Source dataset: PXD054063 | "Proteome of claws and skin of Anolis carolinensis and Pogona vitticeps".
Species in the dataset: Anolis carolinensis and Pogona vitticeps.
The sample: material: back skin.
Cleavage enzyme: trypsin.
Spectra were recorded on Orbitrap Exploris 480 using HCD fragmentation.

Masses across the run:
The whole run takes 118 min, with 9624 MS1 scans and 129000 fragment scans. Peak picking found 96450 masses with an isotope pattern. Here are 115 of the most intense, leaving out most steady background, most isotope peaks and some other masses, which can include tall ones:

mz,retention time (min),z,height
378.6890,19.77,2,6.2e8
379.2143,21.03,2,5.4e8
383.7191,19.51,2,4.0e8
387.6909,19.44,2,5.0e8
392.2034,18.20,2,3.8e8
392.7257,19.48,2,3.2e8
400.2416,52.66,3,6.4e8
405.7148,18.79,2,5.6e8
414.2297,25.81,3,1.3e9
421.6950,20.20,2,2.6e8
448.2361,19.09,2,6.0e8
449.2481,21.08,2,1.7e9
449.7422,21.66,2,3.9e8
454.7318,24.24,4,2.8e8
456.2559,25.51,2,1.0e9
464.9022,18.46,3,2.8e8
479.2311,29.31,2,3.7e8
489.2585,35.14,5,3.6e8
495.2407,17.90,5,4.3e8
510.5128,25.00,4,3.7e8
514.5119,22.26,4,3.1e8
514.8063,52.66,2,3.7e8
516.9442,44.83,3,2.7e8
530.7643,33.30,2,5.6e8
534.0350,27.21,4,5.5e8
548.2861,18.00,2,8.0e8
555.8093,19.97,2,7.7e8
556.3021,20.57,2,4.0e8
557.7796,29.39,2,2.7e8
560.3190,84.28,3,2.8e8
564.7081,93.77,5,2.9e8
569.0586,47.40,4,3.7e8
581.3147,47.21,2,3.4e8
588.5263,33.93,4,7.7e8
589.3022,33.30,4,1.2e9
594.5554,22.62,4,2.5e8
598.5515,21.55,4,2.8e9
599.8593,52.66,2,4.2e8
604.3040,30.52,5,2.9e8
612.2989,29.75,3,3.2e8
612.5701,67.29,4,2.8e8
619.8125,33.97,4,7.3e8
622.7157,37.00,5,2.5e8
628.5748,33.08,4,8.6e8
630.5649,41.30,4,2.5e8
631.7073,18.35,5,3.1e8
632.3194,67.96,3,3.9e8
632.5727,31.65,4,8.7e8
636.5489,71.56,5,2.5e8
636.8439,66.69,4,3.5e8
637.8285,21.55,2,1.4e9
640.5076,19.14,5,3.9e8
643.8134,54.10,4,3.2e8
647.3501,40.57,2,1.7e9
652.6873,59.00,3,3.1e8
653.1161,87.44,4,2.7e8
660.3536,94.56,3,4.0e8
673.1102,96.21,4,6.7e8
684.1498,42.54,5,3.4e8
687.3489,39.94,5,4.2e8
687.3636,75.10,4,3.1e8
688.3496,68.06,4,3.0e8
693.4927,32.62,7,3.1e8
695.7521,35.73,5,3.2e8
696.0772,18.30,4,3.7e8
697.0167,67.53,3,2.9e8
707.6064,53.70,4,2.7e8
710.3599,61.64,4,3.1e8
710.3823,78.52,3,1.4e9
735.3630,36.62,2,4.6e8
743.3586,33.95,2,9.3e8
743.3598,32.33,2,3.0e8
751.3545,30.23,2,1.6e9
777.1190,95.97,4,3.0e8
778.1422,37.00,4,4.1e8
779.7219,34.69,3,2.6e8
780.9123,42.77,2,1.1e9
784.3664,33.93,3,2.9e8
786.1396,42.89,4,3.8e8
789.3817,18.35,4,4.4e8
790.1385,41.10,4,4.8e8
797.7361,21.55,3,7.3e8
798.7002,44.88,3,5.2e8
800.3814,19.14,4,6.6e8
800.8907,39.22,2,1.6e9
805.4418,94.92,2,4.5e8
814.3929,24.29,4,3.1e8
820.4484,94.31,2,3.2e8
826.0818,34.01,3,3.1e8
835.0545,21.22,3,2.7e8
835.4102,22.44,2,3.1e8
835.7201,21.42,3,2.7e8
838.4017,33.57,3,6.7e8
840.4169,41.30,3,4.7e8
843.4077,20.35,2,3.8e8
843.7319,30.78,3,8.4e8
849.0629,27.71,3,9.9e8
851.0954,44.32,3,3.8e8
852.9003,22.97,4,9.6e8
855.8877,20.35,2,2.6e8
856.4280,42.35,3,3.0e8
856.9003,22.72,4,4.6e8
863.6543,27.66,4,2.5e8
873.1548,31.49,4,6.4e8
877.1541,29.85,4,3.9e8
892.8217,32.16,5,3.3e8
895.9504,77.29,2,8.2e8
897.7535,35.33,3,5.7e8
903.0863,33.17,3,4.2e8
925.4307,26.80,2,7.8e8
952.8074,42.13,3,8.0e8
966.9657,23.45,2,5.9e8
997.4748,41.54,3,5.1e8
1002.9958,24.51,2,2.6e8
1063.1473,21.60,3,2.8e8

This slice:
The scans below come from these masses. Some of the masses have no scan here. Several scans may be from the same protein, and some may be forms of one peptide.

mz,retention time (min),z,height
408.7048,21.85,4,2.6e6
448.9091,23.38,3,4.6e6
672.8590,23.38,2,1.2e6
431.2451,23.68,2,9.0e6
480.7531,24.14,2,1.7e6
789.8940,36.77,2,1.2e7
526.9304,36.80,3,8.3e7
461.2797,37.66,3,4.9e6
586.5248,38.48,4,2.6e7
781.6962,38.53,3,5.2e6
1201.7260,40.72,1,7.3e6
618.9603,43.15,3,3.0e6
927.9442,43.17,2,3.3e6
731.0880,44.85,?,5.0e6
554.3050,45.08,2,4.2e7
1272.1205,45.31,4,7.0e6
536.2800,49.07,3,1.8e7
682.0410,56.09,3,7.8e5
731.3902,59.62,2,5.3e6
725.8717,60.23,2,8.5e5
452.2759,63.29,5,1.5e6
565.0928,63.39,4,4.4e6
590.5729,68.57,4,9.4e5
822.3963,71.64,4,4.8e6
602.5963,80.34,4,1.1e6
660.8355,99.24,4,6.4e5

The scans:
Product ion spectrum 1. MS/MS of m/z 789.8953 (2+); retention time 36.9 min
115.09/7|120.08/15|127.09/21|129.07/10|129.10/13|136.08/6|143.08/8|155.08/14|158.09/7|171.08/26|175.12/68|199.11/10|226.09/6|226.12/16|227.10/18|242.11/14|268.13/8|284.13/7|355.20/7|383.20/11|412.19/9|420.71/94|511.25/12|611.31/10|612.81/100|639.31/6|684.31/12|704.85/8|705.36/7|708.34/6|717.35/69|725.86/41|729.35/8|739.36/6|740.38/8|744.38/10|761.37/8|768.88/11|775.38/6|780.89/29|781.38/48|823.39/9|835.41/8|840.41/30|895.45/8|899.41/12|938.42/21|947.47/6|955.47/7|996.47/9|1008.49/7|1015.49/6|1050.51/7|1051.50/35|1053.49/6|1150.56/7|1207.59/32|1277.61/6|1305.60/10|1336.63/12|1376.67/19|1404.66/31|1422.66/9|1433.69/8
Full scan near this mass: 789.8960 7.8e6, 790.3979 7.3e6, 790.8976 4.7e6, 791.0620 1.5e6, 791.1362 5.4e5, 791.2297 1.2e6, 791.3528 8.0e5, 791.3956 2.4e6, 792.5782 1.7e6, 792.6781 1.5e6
Ions assigned: [(175.12, "y1"), (684.31, "y5"), (840.41, "y6"), (612.81, "y10++"), (725.86, "y12++"), (761.37, "y13++"), (129.07, "b2"), (226.12, "b3"), (412.19, "b5"), (511.25, "b6"), (739.36, "b8"), (1305.60, "b12"), (1404.66, "b13"), (158.09, "y1-NH3"), (823.39, "y6-NH3"), (938.42, "y7-NH3"), (1050.51, "y8-H2O"), (1051.50, "y8-NH3"), (1150.56, "y9-NH3"), (1207.59, "y10-NH3"), (1336.63, "y11-NH3"), (1433.69, "y12-NH3"), (717.35, "y12-NH3++"), (1376.67, "a13"), (780.89, "p-H2O++"), (781.38, "p-NH3++"), (199.11, "internal PE-CO"), (227.10, "internal PE"), (284.13, "internal PEG"), (383.20, "internal PEGV"), (611.31, "internal PEGVID"), (136.08, "Imm-Y")]
Peptide call: GAPEGVIDRC(+57.02)SYVR, probability 99%
Source protein: Calcium-transporting ATPase (ATP2A1, A0ABM5GSL3)

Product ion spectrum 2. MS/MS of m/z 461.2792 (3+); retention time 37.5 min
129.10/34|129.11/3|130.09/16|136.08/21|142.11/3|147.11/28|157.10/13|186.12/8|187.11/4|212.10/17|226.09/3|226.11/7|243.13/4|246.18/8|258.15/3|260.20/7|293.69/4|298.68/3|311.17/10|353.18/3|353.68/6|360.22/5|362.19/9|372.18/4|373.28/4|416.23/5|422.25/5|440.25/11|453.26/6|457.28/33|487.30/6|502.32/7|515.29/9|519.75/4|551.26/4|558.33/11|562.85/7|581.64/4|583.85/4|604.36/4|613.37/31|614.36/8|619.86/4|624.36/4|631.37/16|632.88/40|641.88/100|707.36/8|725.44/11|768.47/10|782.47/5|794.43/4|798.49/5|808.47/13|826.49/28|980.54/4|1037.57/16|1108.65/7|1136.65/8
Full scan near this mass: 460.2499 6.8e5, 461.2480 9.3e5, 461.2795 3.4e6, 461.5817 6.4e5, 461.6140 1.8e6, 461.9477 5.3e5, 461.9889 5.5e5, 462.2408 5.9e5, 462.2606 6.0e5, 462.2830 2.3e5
Ions assigned: [(147.11, "y1"), (246.18, "y2"), (360.22, "y3"), (457.28, "y4"), (558.33, "y5"), (768.47, "y7"), (562.85, "y10++"), (613.37, "y11++"), (641.88, "y12++"), (157.10, "b2"), (258.15, "b3"), (515.29, "b5"), (614.36, "b6"), (1136.65, "b11"), (130.09, "y1-NH3"), (440.25, "y4-NH3"), (604.36, "y11-H2O++"), (632.88, "y12-H2O++"), (298.68, "b6-H2O++"), (129.10, "a2"), (1108.65, "a11"), (212.10, "internal PN"), (311.17, "internal PNV"), (416.23, "internal GTTR")]
Peptide call: VGTTRVPLTPNVK, probability 99%
Source protein: Calcium-transporting ATPase (ATP2A1, A0ABM5GSL3)

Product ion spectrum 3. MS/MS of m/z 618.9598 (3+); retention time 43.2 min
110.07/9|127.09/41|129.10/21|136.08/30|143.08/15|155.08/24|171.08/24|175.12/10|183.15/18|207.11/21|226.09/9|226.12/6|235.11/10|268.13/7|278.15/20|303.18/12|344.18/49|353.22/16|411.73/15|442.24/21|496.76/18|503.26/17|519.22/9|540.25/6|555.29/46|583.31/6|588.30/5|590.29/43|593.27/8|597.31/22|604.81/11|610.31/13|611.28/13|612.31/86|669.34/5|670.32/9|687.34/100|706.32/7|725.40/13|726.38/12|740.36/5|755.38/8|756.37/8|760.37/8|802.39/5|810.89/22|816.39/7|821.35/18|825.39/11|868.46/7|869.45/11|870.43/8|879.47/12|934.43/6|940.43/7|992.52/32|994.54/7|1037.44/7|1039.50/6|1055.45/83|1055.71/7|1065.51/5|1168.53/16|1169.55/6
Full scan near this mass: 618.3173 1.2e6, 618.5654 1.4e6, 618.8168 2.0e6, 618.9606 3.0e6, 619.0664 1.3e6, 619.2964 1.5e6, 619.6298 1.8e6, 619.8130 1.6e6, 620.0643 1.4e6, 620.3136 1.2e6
Ions assigned: [(175.12, "y1"), (303.18, "y2"), (503.26, "y4"), (590.29, "y5"), (687.34, "y6"), (344.18, "y6++"), (760.37, "y13++"), (810.89, "y14++"), (235.11, "b2"), (825.39, "b7"), (940.43, "b8"), (1055.45, "b9"), (1168.53, "b10"), (669.34, "y6-H2O"), (670.32, "y6-NH3"), (1037.44, "b9-H2O"), (519.22, "b9-H2O++"), (207.11, "a2"), (136.08, "Imm-Y")]
Peptide call: AYTGREFDDLPSAEQR, probability 99%
Source protein: Calcium-transporting ATPase (ATP2A1, A0ABM5GSL3)

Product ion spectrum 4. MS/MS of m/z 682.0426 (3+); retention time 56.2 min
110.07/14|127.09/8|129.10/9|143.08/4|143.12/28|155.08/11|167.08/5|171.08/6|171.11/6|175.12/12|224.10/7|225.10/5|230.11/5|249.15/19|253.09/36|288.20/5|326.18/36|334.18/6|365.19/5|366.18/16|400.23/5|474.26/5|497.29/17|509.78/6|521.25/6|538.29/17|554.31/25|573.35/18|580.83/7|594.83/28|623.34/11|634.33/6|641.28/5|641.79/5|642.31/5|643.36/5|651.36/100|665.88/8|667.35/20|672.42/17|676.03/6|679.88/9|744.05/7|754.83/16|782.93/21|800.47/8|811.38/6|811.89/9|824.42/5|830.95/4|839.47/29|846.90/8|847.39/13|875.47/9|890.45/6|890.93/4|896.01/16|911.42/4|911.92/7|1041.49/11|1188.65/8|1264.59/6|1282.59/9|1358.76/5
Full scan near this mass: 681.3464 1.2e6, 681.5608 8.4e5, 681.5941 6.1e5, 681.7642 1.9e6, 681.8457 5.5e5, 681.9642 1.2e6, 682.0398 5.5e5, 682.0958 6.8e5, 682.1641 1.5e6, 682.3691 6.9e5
Ions assigned: [(175.12, "y1"), (288.20, "y2"), (875.47, "y8"), (782.93, "y14++"), (839.47, "y15++"), (896.01, "y16++"), (643.36, "y17+++"), (253.09, "b2"), (366.18, "b3"), (225.10, "a2"), (676.03, "p-NH3+++"), (110.07, "Imm-H")]
Peptide call: DHILGVIKEYGTGRDTLR isolated at M+1, probability 90%
Source protein: Calcium-transporting ATPase (ATP2A1, A0ABM5GSL3)

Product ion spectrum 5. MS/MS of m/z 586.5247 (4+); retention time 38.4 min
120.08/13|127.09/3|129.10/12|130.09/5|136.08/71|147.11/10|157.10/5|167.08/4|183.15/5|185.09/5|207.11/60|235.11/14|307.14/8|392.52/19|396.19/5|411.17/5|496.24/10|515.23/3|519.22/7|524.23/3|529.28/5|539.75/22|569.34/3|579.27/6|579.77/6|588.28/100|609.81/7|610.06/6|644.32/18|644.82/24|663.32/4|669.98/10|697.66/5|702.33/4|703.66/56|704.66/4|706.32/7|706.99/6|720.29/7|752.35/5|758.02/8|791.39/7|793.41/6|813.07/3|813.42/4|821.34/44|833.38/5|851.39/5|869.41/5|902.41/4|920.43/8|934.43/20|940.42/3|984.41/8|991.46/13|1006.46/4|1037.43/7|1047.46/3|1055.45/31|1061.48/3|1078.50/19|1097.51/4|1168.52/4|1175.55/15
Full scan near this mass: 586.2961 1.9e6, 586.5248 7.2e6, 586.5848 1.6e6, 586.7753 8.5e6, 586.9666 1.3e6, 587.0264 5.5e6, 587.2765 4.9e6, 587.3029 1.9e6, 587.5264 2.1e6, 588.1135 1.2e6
Relative to scan 3, this peptide measures about 488.21 Da heavier. Shared peaks include that scan's b2, b8 and b9. Shifted by that mass, divided by the ion's charge: that scan's y2 to 791.39 (y6 here), y4 to 991.46 (y8 here), y5 to 1078.50 (y9 here), y6 to 1175.55 (y10 here), y6++ to 588.28 (y10++ here).
Ions assigned: [(147.11, "y1"), (307.14, "y2"), (791.39, "y6"), (920.43, "y7"), (991.46, "y8"), (496.24, "y8++"), (1078.50, "y9"), (539.75, "y9++"), (1175.55, "y10"), (588.28, "y10++"), (392.52, "y10+++"), (644.82, "y11++"), (702.33, "y12++"), (833.38, "y14++"), (669.98, "y17+++"), (703.66, "y18+++"), (758.02, "y19+++"), (235.11, "b2"), (940.42, "b8"), (1055.45, "b9"), (129.10, "y1-H2O"), (130.09, "y1-NH3"), (579.27, "y10-H2O++"), (579.77, "y10-NH3++"), (1037.43, "b9-H2O"), (519.22, "b9-H2O++"), (207.11, "a2"), (157.10, "internal PS-CO"), (167.08, "internal PS-H2O"), (185.09, "internal PS"), (120.08, "Imm-F"), (136.08, "Imm-Y")]
Peptide call: AYTGREFDDLPSAEQREAC(+57.02)K, probability 99%
Source protein: Calcium-transporting ATPase (ATP2A1, A0ABM5GSL3)

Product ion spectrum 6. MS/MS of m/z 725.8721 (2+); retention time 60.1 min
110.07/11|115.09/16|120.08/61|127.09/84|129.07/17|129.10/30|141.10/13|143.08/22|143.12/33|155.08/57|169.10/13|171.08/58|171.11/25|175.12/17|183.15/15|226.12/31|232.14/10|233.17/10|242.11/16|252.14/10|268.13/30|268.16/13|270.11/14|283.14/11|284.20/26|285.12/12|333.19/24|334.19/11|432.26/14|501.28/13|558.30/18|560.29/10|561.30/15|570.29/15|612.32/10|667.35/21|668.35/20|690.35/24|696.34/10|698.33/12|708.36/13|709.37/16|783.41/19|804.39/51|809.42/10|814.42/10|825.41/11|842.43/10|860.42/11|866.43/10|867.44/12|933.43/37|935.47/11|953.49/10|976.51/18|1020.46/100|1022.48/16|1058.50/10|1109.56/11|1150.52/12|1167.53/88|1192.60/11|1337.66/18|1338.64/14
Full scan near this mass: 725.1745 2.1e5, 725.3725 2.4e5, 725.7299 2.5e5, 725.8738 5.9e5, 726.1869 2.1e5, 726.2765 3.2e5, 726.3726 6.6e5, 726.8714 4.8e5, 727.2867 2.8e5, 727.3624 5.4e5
Ions assigned: [(175.12, "y1"), (232.14, "y2"), (333.19, "y3"), (432.26, "y4"), (561.30, "y5"), (690.35, "y6"), (804.39, "y7"), (933.43, "y8"), (1020.46, "y9"), (1167.53, "y10"), (171.11, "b2"), (284.20, "b3"), (143.12, "a2"), (120.08, "Imm-F")]
Peptide call: IGIFSENEEVTGR, probability 90%
Source protein: Calcium-transporting ATPase (ATP2A1, A0ABM5GSL3)

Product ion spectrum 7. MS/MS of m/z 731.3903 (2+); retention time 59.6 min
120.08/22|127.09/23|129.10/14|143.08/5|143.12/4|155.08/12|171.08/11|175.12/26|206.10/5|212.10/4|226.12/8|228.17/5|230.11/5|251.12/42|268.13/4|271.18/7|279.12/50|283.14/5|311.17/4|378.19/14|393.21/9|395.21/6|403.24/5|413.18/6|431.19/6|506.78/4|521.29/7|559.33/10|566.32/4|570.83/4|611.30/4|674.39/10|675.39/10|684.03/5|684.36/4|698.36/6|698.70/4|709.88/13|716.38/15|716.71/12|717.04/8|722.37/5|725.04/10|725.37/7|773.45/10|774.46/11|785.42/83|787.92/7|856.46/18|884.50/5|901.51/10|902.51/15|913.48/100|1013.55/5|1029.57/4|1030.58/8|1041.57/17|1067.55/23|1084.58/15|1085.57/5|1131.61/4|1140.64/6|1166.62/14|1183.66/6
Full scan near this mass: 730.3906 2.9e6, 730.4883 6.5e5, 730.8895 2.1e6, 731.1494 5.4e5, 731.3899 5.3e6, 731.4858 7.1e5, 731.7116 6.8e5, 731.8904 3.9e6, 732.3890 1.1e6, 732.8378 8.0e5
Ions assigned: [(175.12, "y1"), (559.33, "y5"), (785.42, "y7"), (393.21, "y7++"), (856.46, "y8"), (913.48, "y9"), (1084.58, "y10"), (279.12, "b2"), (378.19, "b3"), (1067.55, "y10-NH3"), (1166.62, "y11-NH3"), (251.12, "a2"), (722.37, "p-H2O++"), (226.12, "internal GAP"), (271.18, "internal VK(+43.01)"), (120.08, "Imm-F")]
Peptide call: MFVK(+43.01)GAPEGVIDR, probability 90%
Source protein: Calcium-transporting ATPase (ATP2A1, A0ABM5GSL3)

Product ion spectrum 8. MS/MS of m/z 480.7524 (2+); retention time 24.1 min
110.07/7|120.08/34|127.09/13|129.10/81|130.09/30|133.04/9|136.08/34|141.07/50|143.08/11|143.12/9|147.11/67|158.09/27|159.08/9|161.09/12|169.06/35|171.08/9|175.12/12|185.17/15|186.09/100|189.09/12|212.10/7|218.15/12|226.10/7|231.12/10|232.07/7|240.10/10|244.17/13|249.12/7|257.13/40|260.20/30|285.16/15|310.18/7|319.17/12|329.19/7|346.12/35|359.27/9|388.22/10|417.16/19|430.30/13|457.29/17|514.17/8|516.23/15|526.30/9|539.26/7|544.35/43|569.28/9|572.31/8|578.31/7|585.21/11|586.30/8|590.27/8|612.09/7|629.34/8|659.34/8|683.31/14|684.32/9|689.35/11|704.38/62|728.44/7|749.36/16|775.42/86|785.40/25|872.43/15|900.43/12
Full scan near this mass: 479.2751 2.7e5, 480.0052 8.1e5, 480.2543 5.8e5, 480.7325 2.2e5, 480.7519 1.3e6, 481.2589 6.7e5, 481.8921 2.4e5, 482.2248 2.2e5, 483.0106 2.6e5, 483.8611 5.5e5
Ions assigned: [(147.11, "y1"), (260.20, "y2"), (359.27, "y3"), (430.30, "y4"), (544.35, "y5"), (704.38, "y6"), (775.42, "y7"), (388.22, "y7++"), (186.09, "b2"), (257.13, "b3"), (417.16, "b4"), (129.10, "y1-H2O"), (130.09, "y1-NH3"), (872.43, "y8-NH3"), (169.06, "b2-NH3"), (240.10, "b3-NH3"), (514.17, "b5-NH3"), (585.21, "b6-NH3"), (158.09, "a2"), (232.07, "internal AC(+57.02)"), (285.16, "internal NAV"), (346.12, "internal NAC(+57.02)"), (133.04, "Imm-C(cam)")]
Peptide call: ANAC(+57.02)NAVIK, probability 99%
Source protein: Calcium-transporting ATPase (ATP2A1, A0ABM5GSL3)

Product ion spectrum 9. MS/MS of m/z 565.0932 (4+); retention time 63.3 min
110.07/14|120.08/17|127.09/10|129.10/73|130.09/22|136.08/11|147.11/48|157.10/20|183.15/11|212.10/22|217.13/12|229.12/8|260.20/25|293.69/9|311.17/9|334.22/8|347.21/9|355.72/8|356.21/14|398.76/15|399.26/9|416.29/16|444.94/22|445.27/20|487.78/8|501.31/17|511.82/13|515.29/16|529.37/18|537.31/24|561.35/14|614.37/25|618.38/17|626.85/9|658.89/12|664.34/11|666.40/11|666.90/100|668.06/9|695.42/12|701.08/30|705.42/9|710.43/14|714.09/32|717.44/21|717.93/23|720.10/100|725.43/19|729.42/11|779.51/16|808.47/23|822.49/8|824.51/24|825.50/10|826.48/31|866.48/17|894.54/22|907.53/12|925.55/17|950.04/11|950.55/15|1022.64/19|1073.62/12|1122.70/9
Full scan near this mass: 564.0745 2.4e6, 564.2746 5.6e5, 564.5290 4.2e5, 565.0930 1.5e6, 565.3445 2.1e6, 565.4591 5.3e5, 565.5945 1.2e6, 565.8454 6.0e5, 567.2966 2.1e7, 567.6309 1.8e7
Relative to scan 2, this peptide measures about 875.53 Da heavier. Shared peaks include scan 2's b2, b5, b6 and y1.
Ions assigned: [(147.11, "y1"), (260.20, "y2"), (416.29, "y4"), (529.37, "y5"), (779.51, "y7"), (894.54, "y8"), (1022.64, "y9"), (511.82, "y9++"), (561.35, "y10++"), (618.38, "y11++"), (666.90, "y12++"), (444.94, "y12+++"), (717.44, "y13++"), (822.49, "y15++"), (701.08, "y19+++"), (720.10, "y20+++"), (157.10, "b2"), (515.29, "b5"), (614.37, "b6"), (356.21, "b7++"), (824.51, "b8"), (925.55, "b9"), (950.04, "b18++"), (130.09, "y1-NH3"), (399.26, "y4-NH3"), (347.21, "b7-H2O++"), (907.53, "b9-H2O"), (129.10, "a2"), (212.10, "internal PN"), (311.17, "internal PNV"), (110.07, "Imm-H"), (950.55, "b18++ M+1")]
Peptide call: VGTTRVPLTPNVKDHILGVIK, probability 99%
Source protein: Calcium-transporting ATPase (ATP2A1, A0ABM5GSL3)

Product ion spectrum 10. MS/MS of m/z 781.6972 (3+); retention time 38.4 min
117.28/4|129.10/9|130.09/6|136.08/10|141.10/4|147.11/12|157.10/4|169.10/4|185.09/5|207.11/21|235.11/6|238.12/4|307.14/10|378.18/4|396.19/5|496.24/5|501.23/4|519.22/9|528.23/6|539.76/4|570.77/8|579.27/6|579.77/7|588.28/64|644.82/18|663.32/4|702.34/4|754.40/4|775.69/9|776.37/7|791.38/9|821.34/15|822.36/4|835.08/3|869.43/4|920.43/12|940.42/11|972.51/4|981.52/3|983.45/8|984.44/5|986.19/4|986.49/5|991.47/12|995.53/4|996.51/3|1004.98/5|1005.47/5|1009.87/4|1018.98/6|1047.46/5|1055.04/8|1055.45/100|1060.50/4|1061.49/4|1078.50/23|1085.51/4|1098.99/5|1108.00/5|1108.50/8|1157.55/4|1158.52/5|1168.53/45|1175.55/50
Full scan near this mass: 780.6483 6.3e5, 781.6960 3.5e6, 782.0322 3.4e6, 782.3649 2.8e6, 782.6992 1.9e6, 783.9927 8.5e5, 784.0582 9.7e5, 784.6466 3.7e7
Same neutral mass as scan 5, at another charge and at about the same time. Recurring here: scan 5's y8, y8++, y9, y9++, y10, y10++, y11++ and y12++.
Ions assigned: [(147.11, "y1"), (307.14, "y2"), (378.18, "y3"), (663.32, "y5"), (791.38, "y6"), (396.19, "y6++"), (920.43, "y7"), (991.47, "y8"), (496.24, "y8++"), (1078.50, "y9"), (539.76, "y9++"), (1175.55, "y10"), (588.28, "y10++"), (644.82, "y11++"), (702.34, "y12++"), (235.11, "b2"), (940.42, "b8"), (1055.45, "b9"), (528.23, "b9++"), (1168.53, "b10"), (983.45, "b17++"), (1018.98, "b18++"), (1098.99, "b19++"), (129.10, "y1-H2O"), (130.09, "y1-NH3"), (1157.55, "y10-H2O"), (1158.52, "y10-NH3"), (579.27, "y10-H2O++"), (579.77, "y10-NH3++"), (519.22, "b9-H2O++"), (207.11, "a2"), (775.69, "p-H2O+++"), (157.10, "internal PS-CO"), (185.09, "internal PS"), (136.08, "Imm-Y")]
Peptide call: AYTGREFDDLPSAEQREAC(+57.02)K, probability 99%
Source protein: Calcium-transporting ATPase (ATP2A1, A0ABM5GSL3)

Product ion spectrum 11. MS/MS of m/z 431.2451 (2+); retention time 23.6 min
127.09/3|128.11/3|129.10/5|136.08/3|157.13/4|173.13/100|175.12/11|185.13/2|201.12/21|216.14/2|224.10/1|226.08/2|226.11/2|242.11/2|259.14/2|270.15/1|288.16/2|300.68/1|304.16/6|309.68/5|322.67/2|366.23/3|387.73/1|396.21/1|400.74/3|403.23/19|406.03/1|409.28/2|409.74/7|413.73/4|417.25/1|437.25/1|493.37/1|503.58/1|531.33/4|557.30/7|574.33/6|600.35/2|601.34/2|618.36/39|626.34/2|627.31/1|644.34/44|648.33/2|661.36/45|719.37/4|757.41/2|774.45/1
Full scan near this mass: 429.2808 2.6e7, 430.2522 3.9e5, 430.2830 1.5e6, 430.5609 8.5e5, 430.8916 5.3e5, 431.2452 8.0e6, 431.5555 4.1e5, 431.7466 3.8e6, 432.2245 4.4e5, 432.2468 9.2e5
Ions assigned: [(175.12, "y1"), (304.16, "y2"), (403.23, "y3"), (574.33, "y4"), (661.36, "y5"), (774.45, "y6"), (387.73, "y6++"), (201.12, "b2"), (288.16, "b3"), (557.30, "y4-NH3"), (644.34, "y5-NH3"), (322.67, "y5-NH3++"), (270.15, "b3-H2O"), (173.13, "a2"), (259.14, "internal SK(+43.01)")]
Peptide call: SLSK(+43.01)VER, probability 90%
Source protein: Calcium-transporting ATPase (ATP2A1, A0ABM5GSL3)

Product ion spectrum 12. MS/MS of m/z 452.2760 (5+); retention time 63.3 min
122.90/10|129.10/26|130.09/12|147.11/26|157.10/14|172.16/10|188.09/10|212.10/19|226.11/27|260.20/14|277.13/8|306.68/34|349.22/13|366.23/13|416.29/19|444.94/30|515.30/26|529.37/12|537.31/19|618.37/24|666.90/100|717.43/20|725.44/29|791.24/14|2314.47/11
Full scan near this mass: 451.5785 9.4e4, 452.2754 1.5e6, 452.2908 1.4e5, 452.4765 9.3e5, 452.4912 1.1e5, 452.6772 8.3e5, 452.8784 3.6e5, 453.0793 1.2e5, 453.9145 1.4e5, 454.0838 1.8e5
The same neutral mass as scan 9, in a different charge state and at about the same time. Shared peaks include scan 9's y1, y2, y4, y5, y11++, y12++, y12+++ and y13++.
Ions assigned: [(147.11, "y1"), (260.20, "y2"), (416.29, "y4"), (529.37, "y5"), (618.37, "y11++"), (666.90, "y12++"), (444.94, "y12+++"), (717.43, "y13++"), (157.10, "b2"), (515.30, "b5"), (130.09, "y1-NH3"), (129.10, "a2"), (212.10, "internal PN")]
Peptide call: VGTTRVPLTPNVKDHILGVIK, probability 90%
Source protein: Calcium-transporting ATPase (ATP2A1, A0ABM5GSL3)

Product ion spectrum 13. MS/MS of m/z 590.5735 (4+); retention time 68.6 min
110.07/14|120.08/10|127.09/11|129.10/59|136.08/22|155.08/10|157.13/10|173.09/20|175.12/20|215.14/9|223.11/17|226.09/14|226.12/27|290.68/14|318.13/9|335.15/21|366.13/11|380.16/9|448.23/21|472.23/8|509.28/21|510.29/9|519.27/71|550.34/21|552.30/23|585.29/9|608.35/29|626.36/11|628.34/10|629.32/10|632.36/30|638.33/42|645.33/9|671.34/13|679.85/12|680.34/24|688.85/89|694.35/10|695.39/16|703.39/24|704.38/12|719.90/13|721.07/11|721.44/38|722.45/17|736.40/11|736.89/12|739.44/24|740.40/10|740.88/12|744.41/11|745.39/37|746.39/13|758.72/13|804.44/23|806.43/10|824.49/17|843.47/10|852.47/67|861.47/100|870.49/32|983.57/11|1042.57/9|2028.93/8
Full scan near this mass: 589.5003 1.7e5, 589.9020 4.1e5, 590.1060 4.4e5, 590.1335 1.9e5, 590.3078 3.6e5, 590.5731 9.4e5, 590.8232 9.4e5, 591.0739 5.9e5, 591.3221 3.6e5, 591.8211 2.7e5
Ions assigned: [(175.12, "y1"), (335.15, "y2"), (448.23, "y3"), (519.27, "y4"), (632.36, "y5"), (703.39, "y6"), (804.44, "y7"), (861.47, "y8"), (552.30, "y10++"), (638.33, "y12++"), (688.85, "y13++"), (745.39, "y14++"), (626.36, "b6"), (739.44, "b7"), (870.49, "b8"), (983.57, "b9"), (318.13, "y2-NH3"), (629.32, "y12-H2O++"), (679.85, "y13-H2O++"), (680.34, "y13-NH3++"), (736.89, "y14-NH3++"), (1042.57, "y19-H2O++"), (509.28, "b5-H2O"), (608.35, "b6-H2O"), (721.44, "b7-H2O"), (852.47, "b8-H2O"), (173.09, "a2"), (215.14, "internal IT")]
Peptide call: EAGIRVIMITGDNKGTAIAIC(+57.02)R, probability 99%
Source protein: Calcium-transporting ATPase (ATP2A1, A0ABM5GSL3)

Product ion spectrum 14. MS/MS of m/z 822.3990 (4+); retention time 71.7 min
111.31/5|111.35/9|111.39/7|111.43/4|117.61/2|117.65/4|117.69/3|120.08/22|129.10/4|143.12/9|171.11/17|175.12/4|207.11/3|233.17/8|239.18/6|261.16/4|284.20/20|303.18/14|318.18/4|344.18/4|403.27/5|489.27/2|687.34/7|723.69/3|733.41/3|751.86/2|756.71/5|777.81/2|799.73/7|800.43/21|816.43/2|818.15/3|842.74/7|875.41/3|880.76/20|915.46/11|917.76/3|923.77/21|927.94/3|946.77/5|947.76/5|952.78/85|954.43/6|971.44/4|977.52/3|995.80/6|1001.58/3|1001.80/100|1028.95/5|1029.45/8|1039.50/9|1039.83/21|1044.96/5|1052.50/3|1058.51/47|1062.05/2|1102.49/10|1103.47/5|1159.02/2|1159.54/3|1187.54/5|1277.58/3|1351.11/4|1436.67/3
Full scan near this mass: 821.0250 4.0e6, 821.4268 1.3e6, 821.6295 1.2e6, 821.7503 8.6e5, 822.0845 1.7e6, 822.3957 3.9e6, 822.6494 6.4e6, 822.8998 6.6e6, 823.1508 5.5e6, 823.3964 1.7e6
Compared with scan 3, the neutral mass is about 1431.71 Da heavier. Recurring here: scan 3's y1, y2, y6 and y6++.
Ions assigned: [(175.12, "y1"), (303.18, "y2"), (687.34, "y6"), (344.18, "y6++"), (800.43, "y7"), (915.46, "y8"), (927.94, "y16++"), (723.69, "y19+++"), (756.71, "y20+++"), (799.73, "y21+++"), (842.74, "y22+++"), (880.76, "y23+++"), (923.77, "y24+++"), (952.78, "y25+++"), (1001.80, "y26+++"), (1039.50, "y27+++"), (1058.51, "y28+++"), (171.11, "b2"), (284.20, "b3"), (1159.54, "y10-H2O"), (751.86, "y13-NH3++"), (143.12, "a2"), (818.15, "p-NH3++++"), (233.17, "internal IF-CO"), (261.16, "internal IF"), (318.18, "internal GIF"), (120.08, "Imm-F"), (1039.83, "y27+++ M+1")]
Peptide call: IGIFSENEEVTGRAYTGREFDDLPSAEQR, probability 99%
Source protein: Calcium-transporting ATPase (ATP2A1, A0ABM5GSL3)

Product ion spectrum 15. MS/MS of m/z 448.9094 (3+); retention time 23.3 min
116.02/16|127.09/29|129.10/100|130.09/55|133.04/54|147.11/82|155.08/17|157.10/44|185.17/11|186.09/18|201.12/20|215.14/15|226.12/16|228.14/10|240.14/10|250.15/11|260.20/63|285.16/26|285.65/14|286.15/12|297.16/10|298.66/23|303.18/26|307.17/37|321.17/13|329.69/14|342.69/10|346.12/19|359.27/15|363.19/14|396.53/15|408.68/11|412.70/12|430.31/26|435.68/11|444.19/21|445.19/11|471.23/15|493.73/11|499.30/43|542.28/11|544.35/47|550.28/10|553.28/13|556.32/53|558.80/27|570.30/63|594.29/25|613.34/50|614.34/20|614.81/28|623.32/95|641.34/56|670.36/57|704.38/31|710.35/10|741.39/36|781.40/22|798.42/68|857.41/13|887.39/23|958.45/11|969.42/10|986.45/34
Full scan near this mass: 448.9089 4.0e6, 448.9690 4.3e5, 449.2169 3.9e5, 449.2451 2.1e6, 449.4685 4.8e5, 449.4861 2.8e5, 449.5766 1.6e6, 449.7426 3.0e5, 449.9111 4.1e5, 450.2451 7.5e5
Compared with scan 8, this peptide measures about 384.22 Da heavier. The peaks in common include scan 8's y1, y2, y3, y4, y5 and y6. Moved by the same mass: scan 8's b2 to 570.30 (b5 here), b3 to 641.34 (b6 here).
Ions assigned: [(147.11, "y1"), (260.20, "y2"), (359.27, "y3"), (430.31, "y4"), (544.35, "y5"), (704.38, "y6"), (558.80, "y10++"), (623.32, "y11++"), (570.30, "b5"), (285.65, "b5++"), (641.34, "b6"), (321.17, "b6++"), (986.45, "b9"), (493.73, "b9++"), (129.10, "y1-H2O"), (130.09, "y1-NH3"), (614.81, "y11-NH3++"), (553.28, "b5-NH3"), (969.42, "b9-NH3"), (201.12, "a2"), (613.34, "a6"), (958.45, "a9"), (285.16, "internal NAV"), (346.12, "internal NAC(+57.02)"), (445.19, "internal C(+57.02)NAV"), (471.23, "internal ERAN"), (133.04, "Imm-C(cam)")]
Peptide call: VERANAC(+57.02)NAVIK, probability 99%
Source protein: Calcium-transporting ATPase (ATP2A1, A0ABM5GSL3)

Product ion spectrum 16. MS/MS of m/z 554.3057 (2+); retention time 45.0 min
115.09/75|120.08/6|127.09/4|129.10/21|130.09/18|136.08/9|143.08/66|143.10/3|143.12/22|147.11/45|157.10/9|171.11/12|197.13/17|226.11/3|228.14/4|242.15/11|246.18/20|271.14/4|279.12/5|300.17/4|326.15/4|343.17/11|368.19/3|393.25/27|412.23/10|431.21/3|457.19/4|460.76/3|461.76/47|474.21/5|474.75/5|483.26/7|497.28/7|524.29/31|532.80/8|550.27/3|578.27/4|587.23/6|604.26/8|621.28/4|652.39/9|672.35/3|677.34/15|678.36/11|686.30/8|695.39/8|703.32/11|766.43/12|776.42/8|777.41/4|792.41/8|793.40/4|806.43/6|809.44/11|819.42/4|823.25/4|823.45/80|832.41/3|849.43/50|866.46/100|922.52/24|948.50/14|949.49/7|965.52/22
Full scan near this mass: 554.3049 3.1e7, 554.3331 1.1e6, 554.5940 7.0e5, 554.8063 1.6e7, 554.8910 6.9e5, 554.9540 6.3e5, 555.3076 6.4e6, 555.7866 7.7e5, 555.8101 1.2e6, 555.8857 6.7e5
Ions assigned: [(147.11, "y1"), (246.18, "y2"), (393.25, "y3"), (524.29, "y4"), (695.39, "y5"), (809.44, "y6"), (866.46, "y7"), (965.52, "y8"), (483.26, "y8++"), (143.08, "b2"), (242.15, "b3"), (129.10, "y1-H2O"), (130.09, "y1-NH3"), (678.36, "y5-NH3"), (792.41, "y6-NH3"), (849.43, "y7-NH3"), (948.50, "y8-NH3"), (474.75, "y8-NH3++"), (115.09, "a2"), (143.12, "internal AV-CO"), (157.10, "internal VG"), (171.11, "internal AV"), (228.14, "internal AVG"), (271.14, "internal VGN"), (279.12, "internal MF"), (343.17, "internal GNK(+43.01)"), (474.21, "internal GNK(+43.01)M"), (120.08, "Imm-F")]
Peptide call: AAVGNK(+43.01)MFVK, probability 90%
Source protein: Calcium-transporting ATPase (ATP2A1, A0ABM5GSL3)

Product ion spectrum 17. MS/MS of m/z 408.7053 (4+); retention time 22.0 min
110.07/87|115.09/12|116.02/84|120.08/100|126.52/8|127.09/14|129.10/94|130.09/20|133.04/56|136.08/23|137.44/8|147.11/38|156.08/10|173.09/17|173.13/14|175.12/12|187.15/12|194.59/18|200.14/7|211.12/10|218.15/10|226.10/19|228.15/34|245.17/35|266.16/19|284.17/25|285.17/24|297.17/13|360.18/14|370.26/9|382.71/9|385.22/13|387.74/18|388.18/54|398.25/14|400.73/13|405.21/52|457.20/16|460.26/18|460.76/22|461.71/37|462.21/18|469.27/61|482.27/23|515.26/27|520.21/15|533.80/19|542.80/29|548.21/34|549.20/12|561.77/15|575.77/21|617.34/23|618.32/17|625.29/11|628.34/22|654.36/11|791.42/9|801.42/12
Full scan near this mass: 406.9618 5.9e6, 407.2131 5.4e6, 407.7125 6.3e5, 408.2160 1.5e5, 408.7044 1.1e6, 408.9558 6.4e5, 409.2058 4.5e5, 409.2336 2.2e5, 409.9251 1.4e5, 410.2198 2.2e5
Ions assigned: [(147.11, "y1"), (284.17, "y2"), (385.22, "y3"), (482.27, "y4"), (469.27, "y8++"), (542.80, "y9++"), (228.15, "b2"), (388.18, "b3"), (194.59, "b3++"), (548.21, "b4"), (461.71, "b7++"), (575.77, "b9++"), (129.10, "y1-H2O"), (130.09, "y1-NH3"), (266.16, "y2-H2O"), (460.26, "y8-H2O++"), (460.76, "y8-NH3++"), (533.80, "y9-H2O++"), (211.12, "b2-NH3"), (360.18, "a3"), (520.21, "a4"), (110.07, "Imm-H"), (120.08, "Imm-F"), (133.04, "Imm-C(cam)")]
Peptide call: RAC(+57.02)C(+57.02)FARVEPTHK, probability 99%
Source protein: Calcium-transporting ATPase (ATP2A1, A0ABM5GSL3)

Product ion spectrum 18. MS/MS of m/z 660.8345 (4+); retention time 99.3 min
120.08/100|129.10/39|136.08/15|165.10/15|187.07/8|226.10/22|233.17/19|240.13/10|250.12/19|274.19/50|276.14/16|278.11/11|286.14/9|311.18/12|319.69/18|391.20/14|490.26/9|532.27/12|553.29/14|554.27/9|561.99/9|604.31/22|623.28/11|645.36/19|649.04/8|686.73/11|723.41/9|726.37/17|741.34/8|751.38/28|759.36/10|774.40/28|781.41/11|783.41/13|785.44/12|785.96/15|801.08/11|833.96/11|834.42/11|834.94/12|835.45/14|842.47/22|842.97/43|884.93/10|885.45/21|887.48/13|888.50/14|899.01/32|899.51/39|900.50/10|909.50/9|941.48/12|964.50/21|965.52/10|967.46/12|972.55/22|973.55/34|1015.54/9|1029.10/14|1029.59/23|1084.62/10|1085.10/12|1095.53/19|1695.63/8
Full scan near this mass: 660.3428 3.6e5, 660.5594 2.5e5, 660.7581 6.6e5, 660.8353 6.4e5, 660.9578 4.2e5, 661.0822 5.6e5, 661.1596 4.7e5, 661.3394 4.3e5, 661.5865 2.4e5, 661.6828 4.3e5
Ions assigned: [(274.19, "y2"), (490.26, "y4"), (604.31, "y5"), (751.38, "y6"), (964.50, "y8"), (1095.53, "y9"), (726.37, "y12++"), (834.42, "y14++"), (884.93, "y15++"), (941.48, "y16++"), (286.14, "b3"), (759.36, "b8"), (774.40, "y13-NH3++"), (741.34, "b8-H2O"), (129.10, "a2"), (120.08, "Imm-F")]
Peptide call: VGEATETALTCLVEKMNVFNTDVR, probability 90%
Source protein: Calcium-transporting ATPase (ATP2A1, A0ABM5GSL3)

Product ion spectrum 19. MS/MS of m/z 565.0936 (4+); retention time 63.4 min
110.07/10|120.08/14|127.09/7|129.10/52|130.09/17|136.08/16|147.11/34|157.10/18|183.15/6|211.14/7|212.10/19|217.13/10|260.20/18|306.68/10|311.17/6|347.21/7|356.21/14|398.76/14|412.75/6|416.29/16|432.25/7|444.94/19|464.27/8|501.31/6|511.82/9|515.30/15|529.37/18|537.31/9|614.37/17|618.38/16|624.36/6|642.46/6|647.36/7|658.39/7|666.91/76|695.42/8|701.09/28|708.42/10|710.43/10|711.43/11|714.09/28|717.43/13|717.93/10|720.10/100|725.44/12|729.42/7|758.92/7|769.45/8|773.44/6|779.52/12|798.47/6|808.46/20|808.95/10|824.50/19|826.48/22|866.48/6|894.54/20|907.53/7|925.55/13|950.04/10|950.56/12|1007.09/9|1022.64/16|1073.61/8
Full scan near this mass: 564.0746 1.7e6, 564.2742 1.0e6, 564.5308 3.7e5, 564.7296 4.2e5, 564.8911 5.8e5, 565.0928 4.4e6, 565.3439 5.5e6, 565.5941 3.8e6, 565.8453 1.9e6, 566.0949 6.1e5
The same precursor as scan 9 and at about the same time. Recurring here: that scan's y9, y9++, y11++, y12++, y12+++, y13++, y19+++ and y20+++.
Ions assigned: [(147.11, "y1"), (260.20, "y2"), (416.29, "y4"), (529.37, "y5"), (642.46, "y6"), (779.52, "y7"), (894.54, "y8"), (1022.64, "y9"), (511.82, "y9++"), (618.38, "y11++"), (666.91, "y12++"), (444.94, "y12+++"), (717.43, "y13++"), (701.09, "y19+++"), (720.10, "y20+++"), (157.10, "b2"), (515.30, "b5"), (614.37, "b6"), (711.43, "b7"), (356.21, "b7++"), (824.50, "b8"), (412.75, "b8++"), (925.55, "b9"), (808.46, "b15++"), (950.04, "b18++"), (130.09, "y1-NH3"), (658.39, "y12-NH3++"), (708.42, "y13-H2O++"), (347.21, "b7-H2O++"), (129.10, "a2"), (183.15, "internal PL-CO"), (211.14, "internal PL"), (212.10, "internal PN"), (311.17, "internal PNV"), (110.07, "Imm-H")]
Peptide call: VGTTRVPLTPNVKDHILGVIK, probability 99%
Source protein: Calcium-transporting ATPase (ATP2A1, A0ABM5GSL3)

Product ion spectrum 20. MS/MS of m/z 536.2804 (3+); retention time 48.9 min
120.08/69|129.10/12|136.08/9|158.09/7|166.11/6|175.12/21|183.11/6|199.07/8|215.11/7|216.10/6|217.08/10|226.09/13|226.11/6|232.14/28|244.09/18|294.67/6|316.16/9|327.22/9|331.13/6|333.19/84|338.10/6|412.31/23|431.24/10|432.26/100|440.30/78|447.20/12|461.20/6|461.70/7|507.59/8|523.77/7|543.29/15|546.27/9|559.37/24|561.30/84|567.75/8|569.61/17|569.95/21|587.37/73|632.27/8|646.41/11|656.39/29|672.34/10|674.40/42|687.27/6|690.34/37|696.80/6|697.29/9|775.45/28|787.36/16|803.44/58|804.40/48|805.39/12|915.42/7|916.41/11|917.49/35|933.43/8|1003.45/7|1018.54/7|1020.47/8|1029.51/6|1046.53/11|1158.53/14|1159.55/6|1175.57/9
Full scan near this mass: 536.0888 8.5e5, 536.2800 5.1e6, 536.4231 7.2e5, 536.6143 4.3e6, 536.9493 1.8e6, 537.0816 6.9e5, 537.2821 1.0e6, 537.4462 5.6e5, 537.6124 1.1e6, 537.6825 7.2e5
Against scan 6, this peptide measures about 156.09 Da heavier. Recurring here: scan 6's y1, y2, y3, y4, y5, y6 and y8.
Ions assigned: [(175.12, "y1"), (232.14, "y2"), (333.19, "y3"), (432.26, "y4"), (561.30, "y5"), (690.34, "y6"), (933.43, "y8"), (327.22, "b3"), (440.30, "b4"), (587.37, "b5"), (674.40, "b6"), (803.44, "b7"), (917.49, "b8"), (1046.53, "b9"), (523.77, "b9++"), (1175.57, "b10"), (158.09, "y1-NH3"), (215.11, "y2-NH3"), (316.16, "y3-NH3"), (543.29, "y5-H2O"), (672.34, "y6-H2O"), (787.36, "y7-NH3"), (915.42, "y8-H2O"), (916.41, "y8-NH3"), (656.39, "b6-H2O"), (1029.51, "b9-NH3"), (412.31, "a4"), (559.37, "a5"), (646.41, "a6"), (775.45, "a7"), (1018.54, "a9"), (199.07, "internal SE-H2O"), (216.10, "internal EN-CO"), (217.08, "internal SE"), (244.09, "internal EN"), (331.13, "internal SEN"), (120.08, "Imm-F")]
Peptide call: RIGIFSENEEVTGR, probability 99%
Source protein: Calcium-transporting ATPase (ATP2A1, A0ABM5GSL3)

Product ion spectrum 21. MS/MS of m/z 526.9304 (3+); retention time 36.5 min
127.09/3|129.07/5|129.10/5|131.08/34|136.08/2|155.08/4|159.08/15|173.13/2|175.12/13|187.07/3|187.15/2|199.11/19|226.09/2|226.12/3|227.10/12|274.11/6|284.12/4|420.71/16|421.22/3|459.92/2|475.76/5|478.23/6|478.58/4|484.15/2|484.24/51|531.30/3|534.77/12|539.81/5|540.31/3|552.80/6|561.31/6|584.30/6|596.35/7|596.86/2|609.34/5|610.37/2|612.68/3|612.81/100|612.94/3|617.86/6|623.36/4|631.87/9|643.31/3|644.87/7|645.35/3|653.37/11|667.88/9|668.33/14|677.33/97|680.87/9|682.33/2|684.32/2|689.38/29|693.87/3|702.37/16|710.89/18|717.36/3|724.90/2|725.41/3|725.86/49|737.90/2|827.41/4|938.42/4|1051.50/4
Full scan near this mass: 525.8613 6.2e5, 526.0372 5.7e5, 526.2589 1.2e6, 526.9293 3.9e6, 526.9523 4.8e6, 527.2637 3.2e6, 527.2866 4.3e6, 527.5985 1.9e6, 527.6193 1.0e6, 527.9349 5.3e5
Same neutral mass as scan 1, in a different charge state and at about the same time. Recurring here: scan 1's b2, b3, y1, y5, y10++ and y12++.
Ions assigned: [(175.12, "y1"), (684.32, "y5"), (420.71, "y6++"), (534.77, "y8++"), (584.30, "y9++"), (612.81, "y10++"), (677.33, "y11++"), (725.86, "y12++"), (484.24, "y12+++"), (129.07, "b2"), (226.12, "b3"), (938.42, "y7-NH3"), (1051.50, "y8-NH3"), (668.33, "y11-H2O++"), (159.08, "internal EG-CO"), (187.07, "internal EG"), (199.11, "internal PE-CO"), (227.10, "internal PE"), (284.12, "internal PEG"), (136.08, "Imm-Y")]
Peptide call: GAPEGVIDRC(+57.02)SYVR, probability 99%
Source protein: Calcium-transporting ATPase (ATP2A1, A0ABM5GSL3)

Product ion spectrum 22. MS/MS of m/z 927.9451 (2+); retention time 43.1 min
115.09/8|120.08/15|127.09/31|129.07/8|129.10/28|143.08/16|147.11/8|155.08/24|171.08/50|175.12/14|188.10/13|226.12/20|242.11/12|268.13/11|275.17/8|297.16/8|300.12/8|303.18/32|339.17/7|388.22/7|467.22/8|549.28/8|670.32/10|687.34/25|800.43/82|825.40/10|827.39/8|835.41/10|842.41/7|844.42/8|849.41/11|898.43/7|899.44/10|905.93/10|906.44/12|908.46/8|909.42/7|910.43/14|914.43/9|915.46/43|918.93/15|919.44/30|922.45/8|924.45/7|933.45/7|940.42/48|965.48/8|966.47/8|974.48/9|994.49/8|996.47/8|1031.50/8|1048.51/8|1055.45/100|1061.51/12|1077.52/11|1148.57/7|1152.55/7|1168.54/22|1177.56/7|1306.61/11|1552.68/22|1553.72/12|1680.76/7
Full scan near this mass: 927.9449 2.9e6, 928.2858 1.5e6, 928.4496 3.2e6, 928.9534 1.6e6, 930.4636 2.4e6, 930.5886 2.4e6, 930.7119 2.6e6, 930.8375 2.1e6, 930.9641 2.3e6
The same neutral mass as scan 3, at another charge and at about the same time. Shared peaks include scan 3's b7, b8, b9, b10, y1, y2 and y6.
Ions assigned: [(175.12, "y1"), (303.18, "y2"), (687.34, "y6"), (800.43, "y7"), (915.46, "y8"), (1177.56, "y10"), (1306.61, "y11"), (549.28, "b5"), (825.40, "b7"), (940.42, "b8"), (1055.45, "b9"), (1168.54, "b10"), (1552.68, "b14"), (1680.76, "b15"), (670.32, "y6-NH3"), (898.43, "y8-NH3"), (918.93, "p-H2O++"), (120.08, "Imm-F")]
Peptide call: AYTGREFDDLPSAEQR, probability 90%
Source protein: Calcium-transporting ATPase (ATP2A1, A0ABM5GSL3)

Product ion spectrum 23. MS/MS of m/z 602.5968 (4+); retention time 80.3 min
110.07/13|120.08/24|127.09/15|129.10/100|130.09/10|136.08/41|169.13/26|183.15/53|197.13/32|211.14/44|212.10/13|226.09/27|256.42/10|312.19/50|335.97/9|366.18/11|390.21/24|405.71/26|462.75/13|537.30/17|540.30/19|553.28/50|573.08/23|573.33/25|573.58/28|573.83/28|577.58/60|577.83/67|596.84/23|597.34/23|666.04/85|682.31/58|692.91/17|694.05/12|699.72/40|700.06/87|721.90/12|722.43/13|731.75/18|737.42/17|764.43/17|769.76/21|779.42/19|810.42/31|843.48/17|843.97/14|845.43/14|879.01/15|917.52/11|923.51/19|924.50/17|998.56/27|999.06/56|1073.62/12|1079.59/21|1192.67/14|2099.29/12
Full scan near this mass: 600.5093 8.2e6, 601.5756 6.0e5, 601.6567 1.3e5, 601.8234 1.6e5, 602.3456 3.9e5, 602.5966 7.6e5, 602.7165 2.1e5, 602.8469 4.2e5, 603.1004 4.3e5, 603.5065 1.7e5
Ions assigned: [(390.21, "y4"), (553.28, "y5"), (682.31, "y6"), (810.42, "y7"), (405.71, "y7++"), (923.51, "y8"), (1079.59, "y10"), (540.30, "y10++"), (1192.67, "y11"), (596.84, "y11++"), (721.90, "y13++"), (779.42, "y14++"), (843.48, "y15++"), (998.56, "y18++"), (666.04, "y18+++"), (699.72, "y19+++"), (737.42, "y20+++"), (769.76, "y21+++"), (577.58, "y21++++"), (197.13, "b2"), (692.91, "b13++"), (169.13, "a2"), (183.15, "internal PL-CO"), (211.14, "internal PL"), (212.10, "internal PN"), (312.19, "internal PLT"), (110.07, "Imm-H"), (136.08, "Imm-Y"), (577.83, "y21++++ M+1"), (597.34, "y11++ M+1"), (700.06, "y19+++ M+1"), (999.06, "y18++ M+1")]
Peptide call: VPLTPNVKDHILGVIKEYGTGR isolated at M+1, probability 99%
Source protein: Calcium-transporting ATPase (ATP2A1, A0ABM5GSL3)

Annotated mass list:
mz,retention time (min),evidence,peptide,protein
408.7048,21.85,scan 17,RAC(+57.02)C(+57.02)FARVEPTHK,ATP2A1
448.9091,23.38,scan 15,VERANAC(+57.02)NAVIK,ATP2A1
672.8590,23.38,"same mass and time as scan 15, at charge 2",VERANAC(+57.02)NAVIK,ATP2A1
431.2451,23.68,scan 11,SLSK(+43.01)VER,ATP2A1
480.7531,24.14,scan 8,ANAC(+57.02)NAVIK,ATP2A1
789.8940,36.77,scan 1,GAPEGVIDRC(+57.02)SYVR,ATP2A1
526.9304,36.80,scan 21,GAPEGVIDRC(+57.02)SYVR,ATP2A1
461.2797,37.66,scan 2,VGTTRVPLTPNVK,ATP2A1
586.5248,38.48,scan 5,AYTGREFDDLPSAEQREAC(+57.02)K,ATP2A1
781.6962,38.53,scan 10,AYTGREFDDLPSAEQREAC(+57.02)K,ATP2A1
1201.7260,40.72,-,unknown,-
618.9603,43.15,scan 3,AYTGREFDDLPSAEQR,ATP2A1
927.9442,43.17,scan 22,AYTGREFDDLPSAEQR,ATP2A1
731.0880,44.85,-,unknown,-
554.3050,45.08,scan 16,AAVGNK(+43.01)MFVK,ATP2A1
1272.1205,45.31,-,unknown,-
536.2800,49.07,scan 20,RIGIFSENEEVTGR,ATP2A1
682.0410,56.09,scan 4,DHILGVIKEYGTGRDTLR isolated at M+1,ATP2A1
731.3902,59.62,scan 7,MFVK(+43.01)GAPEGVIDR,ATP2A1
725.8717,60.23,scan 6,IGIFSENEEVTGR,ATP2A1
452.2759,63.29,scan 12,VGTTRVPLTPNVKDHILGVIK,ATP2A1
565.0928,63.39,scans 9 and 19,VGTTRVPLTPNVKDHILGVIK,ATP2A1
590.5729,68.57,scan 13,EAGIRVIMITGDNKGTAIAIC(+57.02)R,ATP2A1
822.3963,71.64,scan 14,IGIFSENEEVTGRAYTGREFDDLPSAEQR,ATP2A1
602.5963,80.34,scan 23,VPLTPNVKDHILGVIKEYGTGR isolated at M+1,ATP2A1
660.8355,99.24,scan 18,VGEATETALTCLVEKMNVFNTDVR,ATP2A1

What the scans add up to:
- Scans 1, 2, 3, 4, 5, 6, 7, 8, 9, 10, 11, 12, 13, 14, 15, 16, 17, 18, 19, 20, 21, 22 and 23: 18 peptides of Calcium-transporting ATPase (ATP2A1, A0ABM5GSL3). These scans cover residues 437-476, 506-560 and 616-684 of its 1002 residues.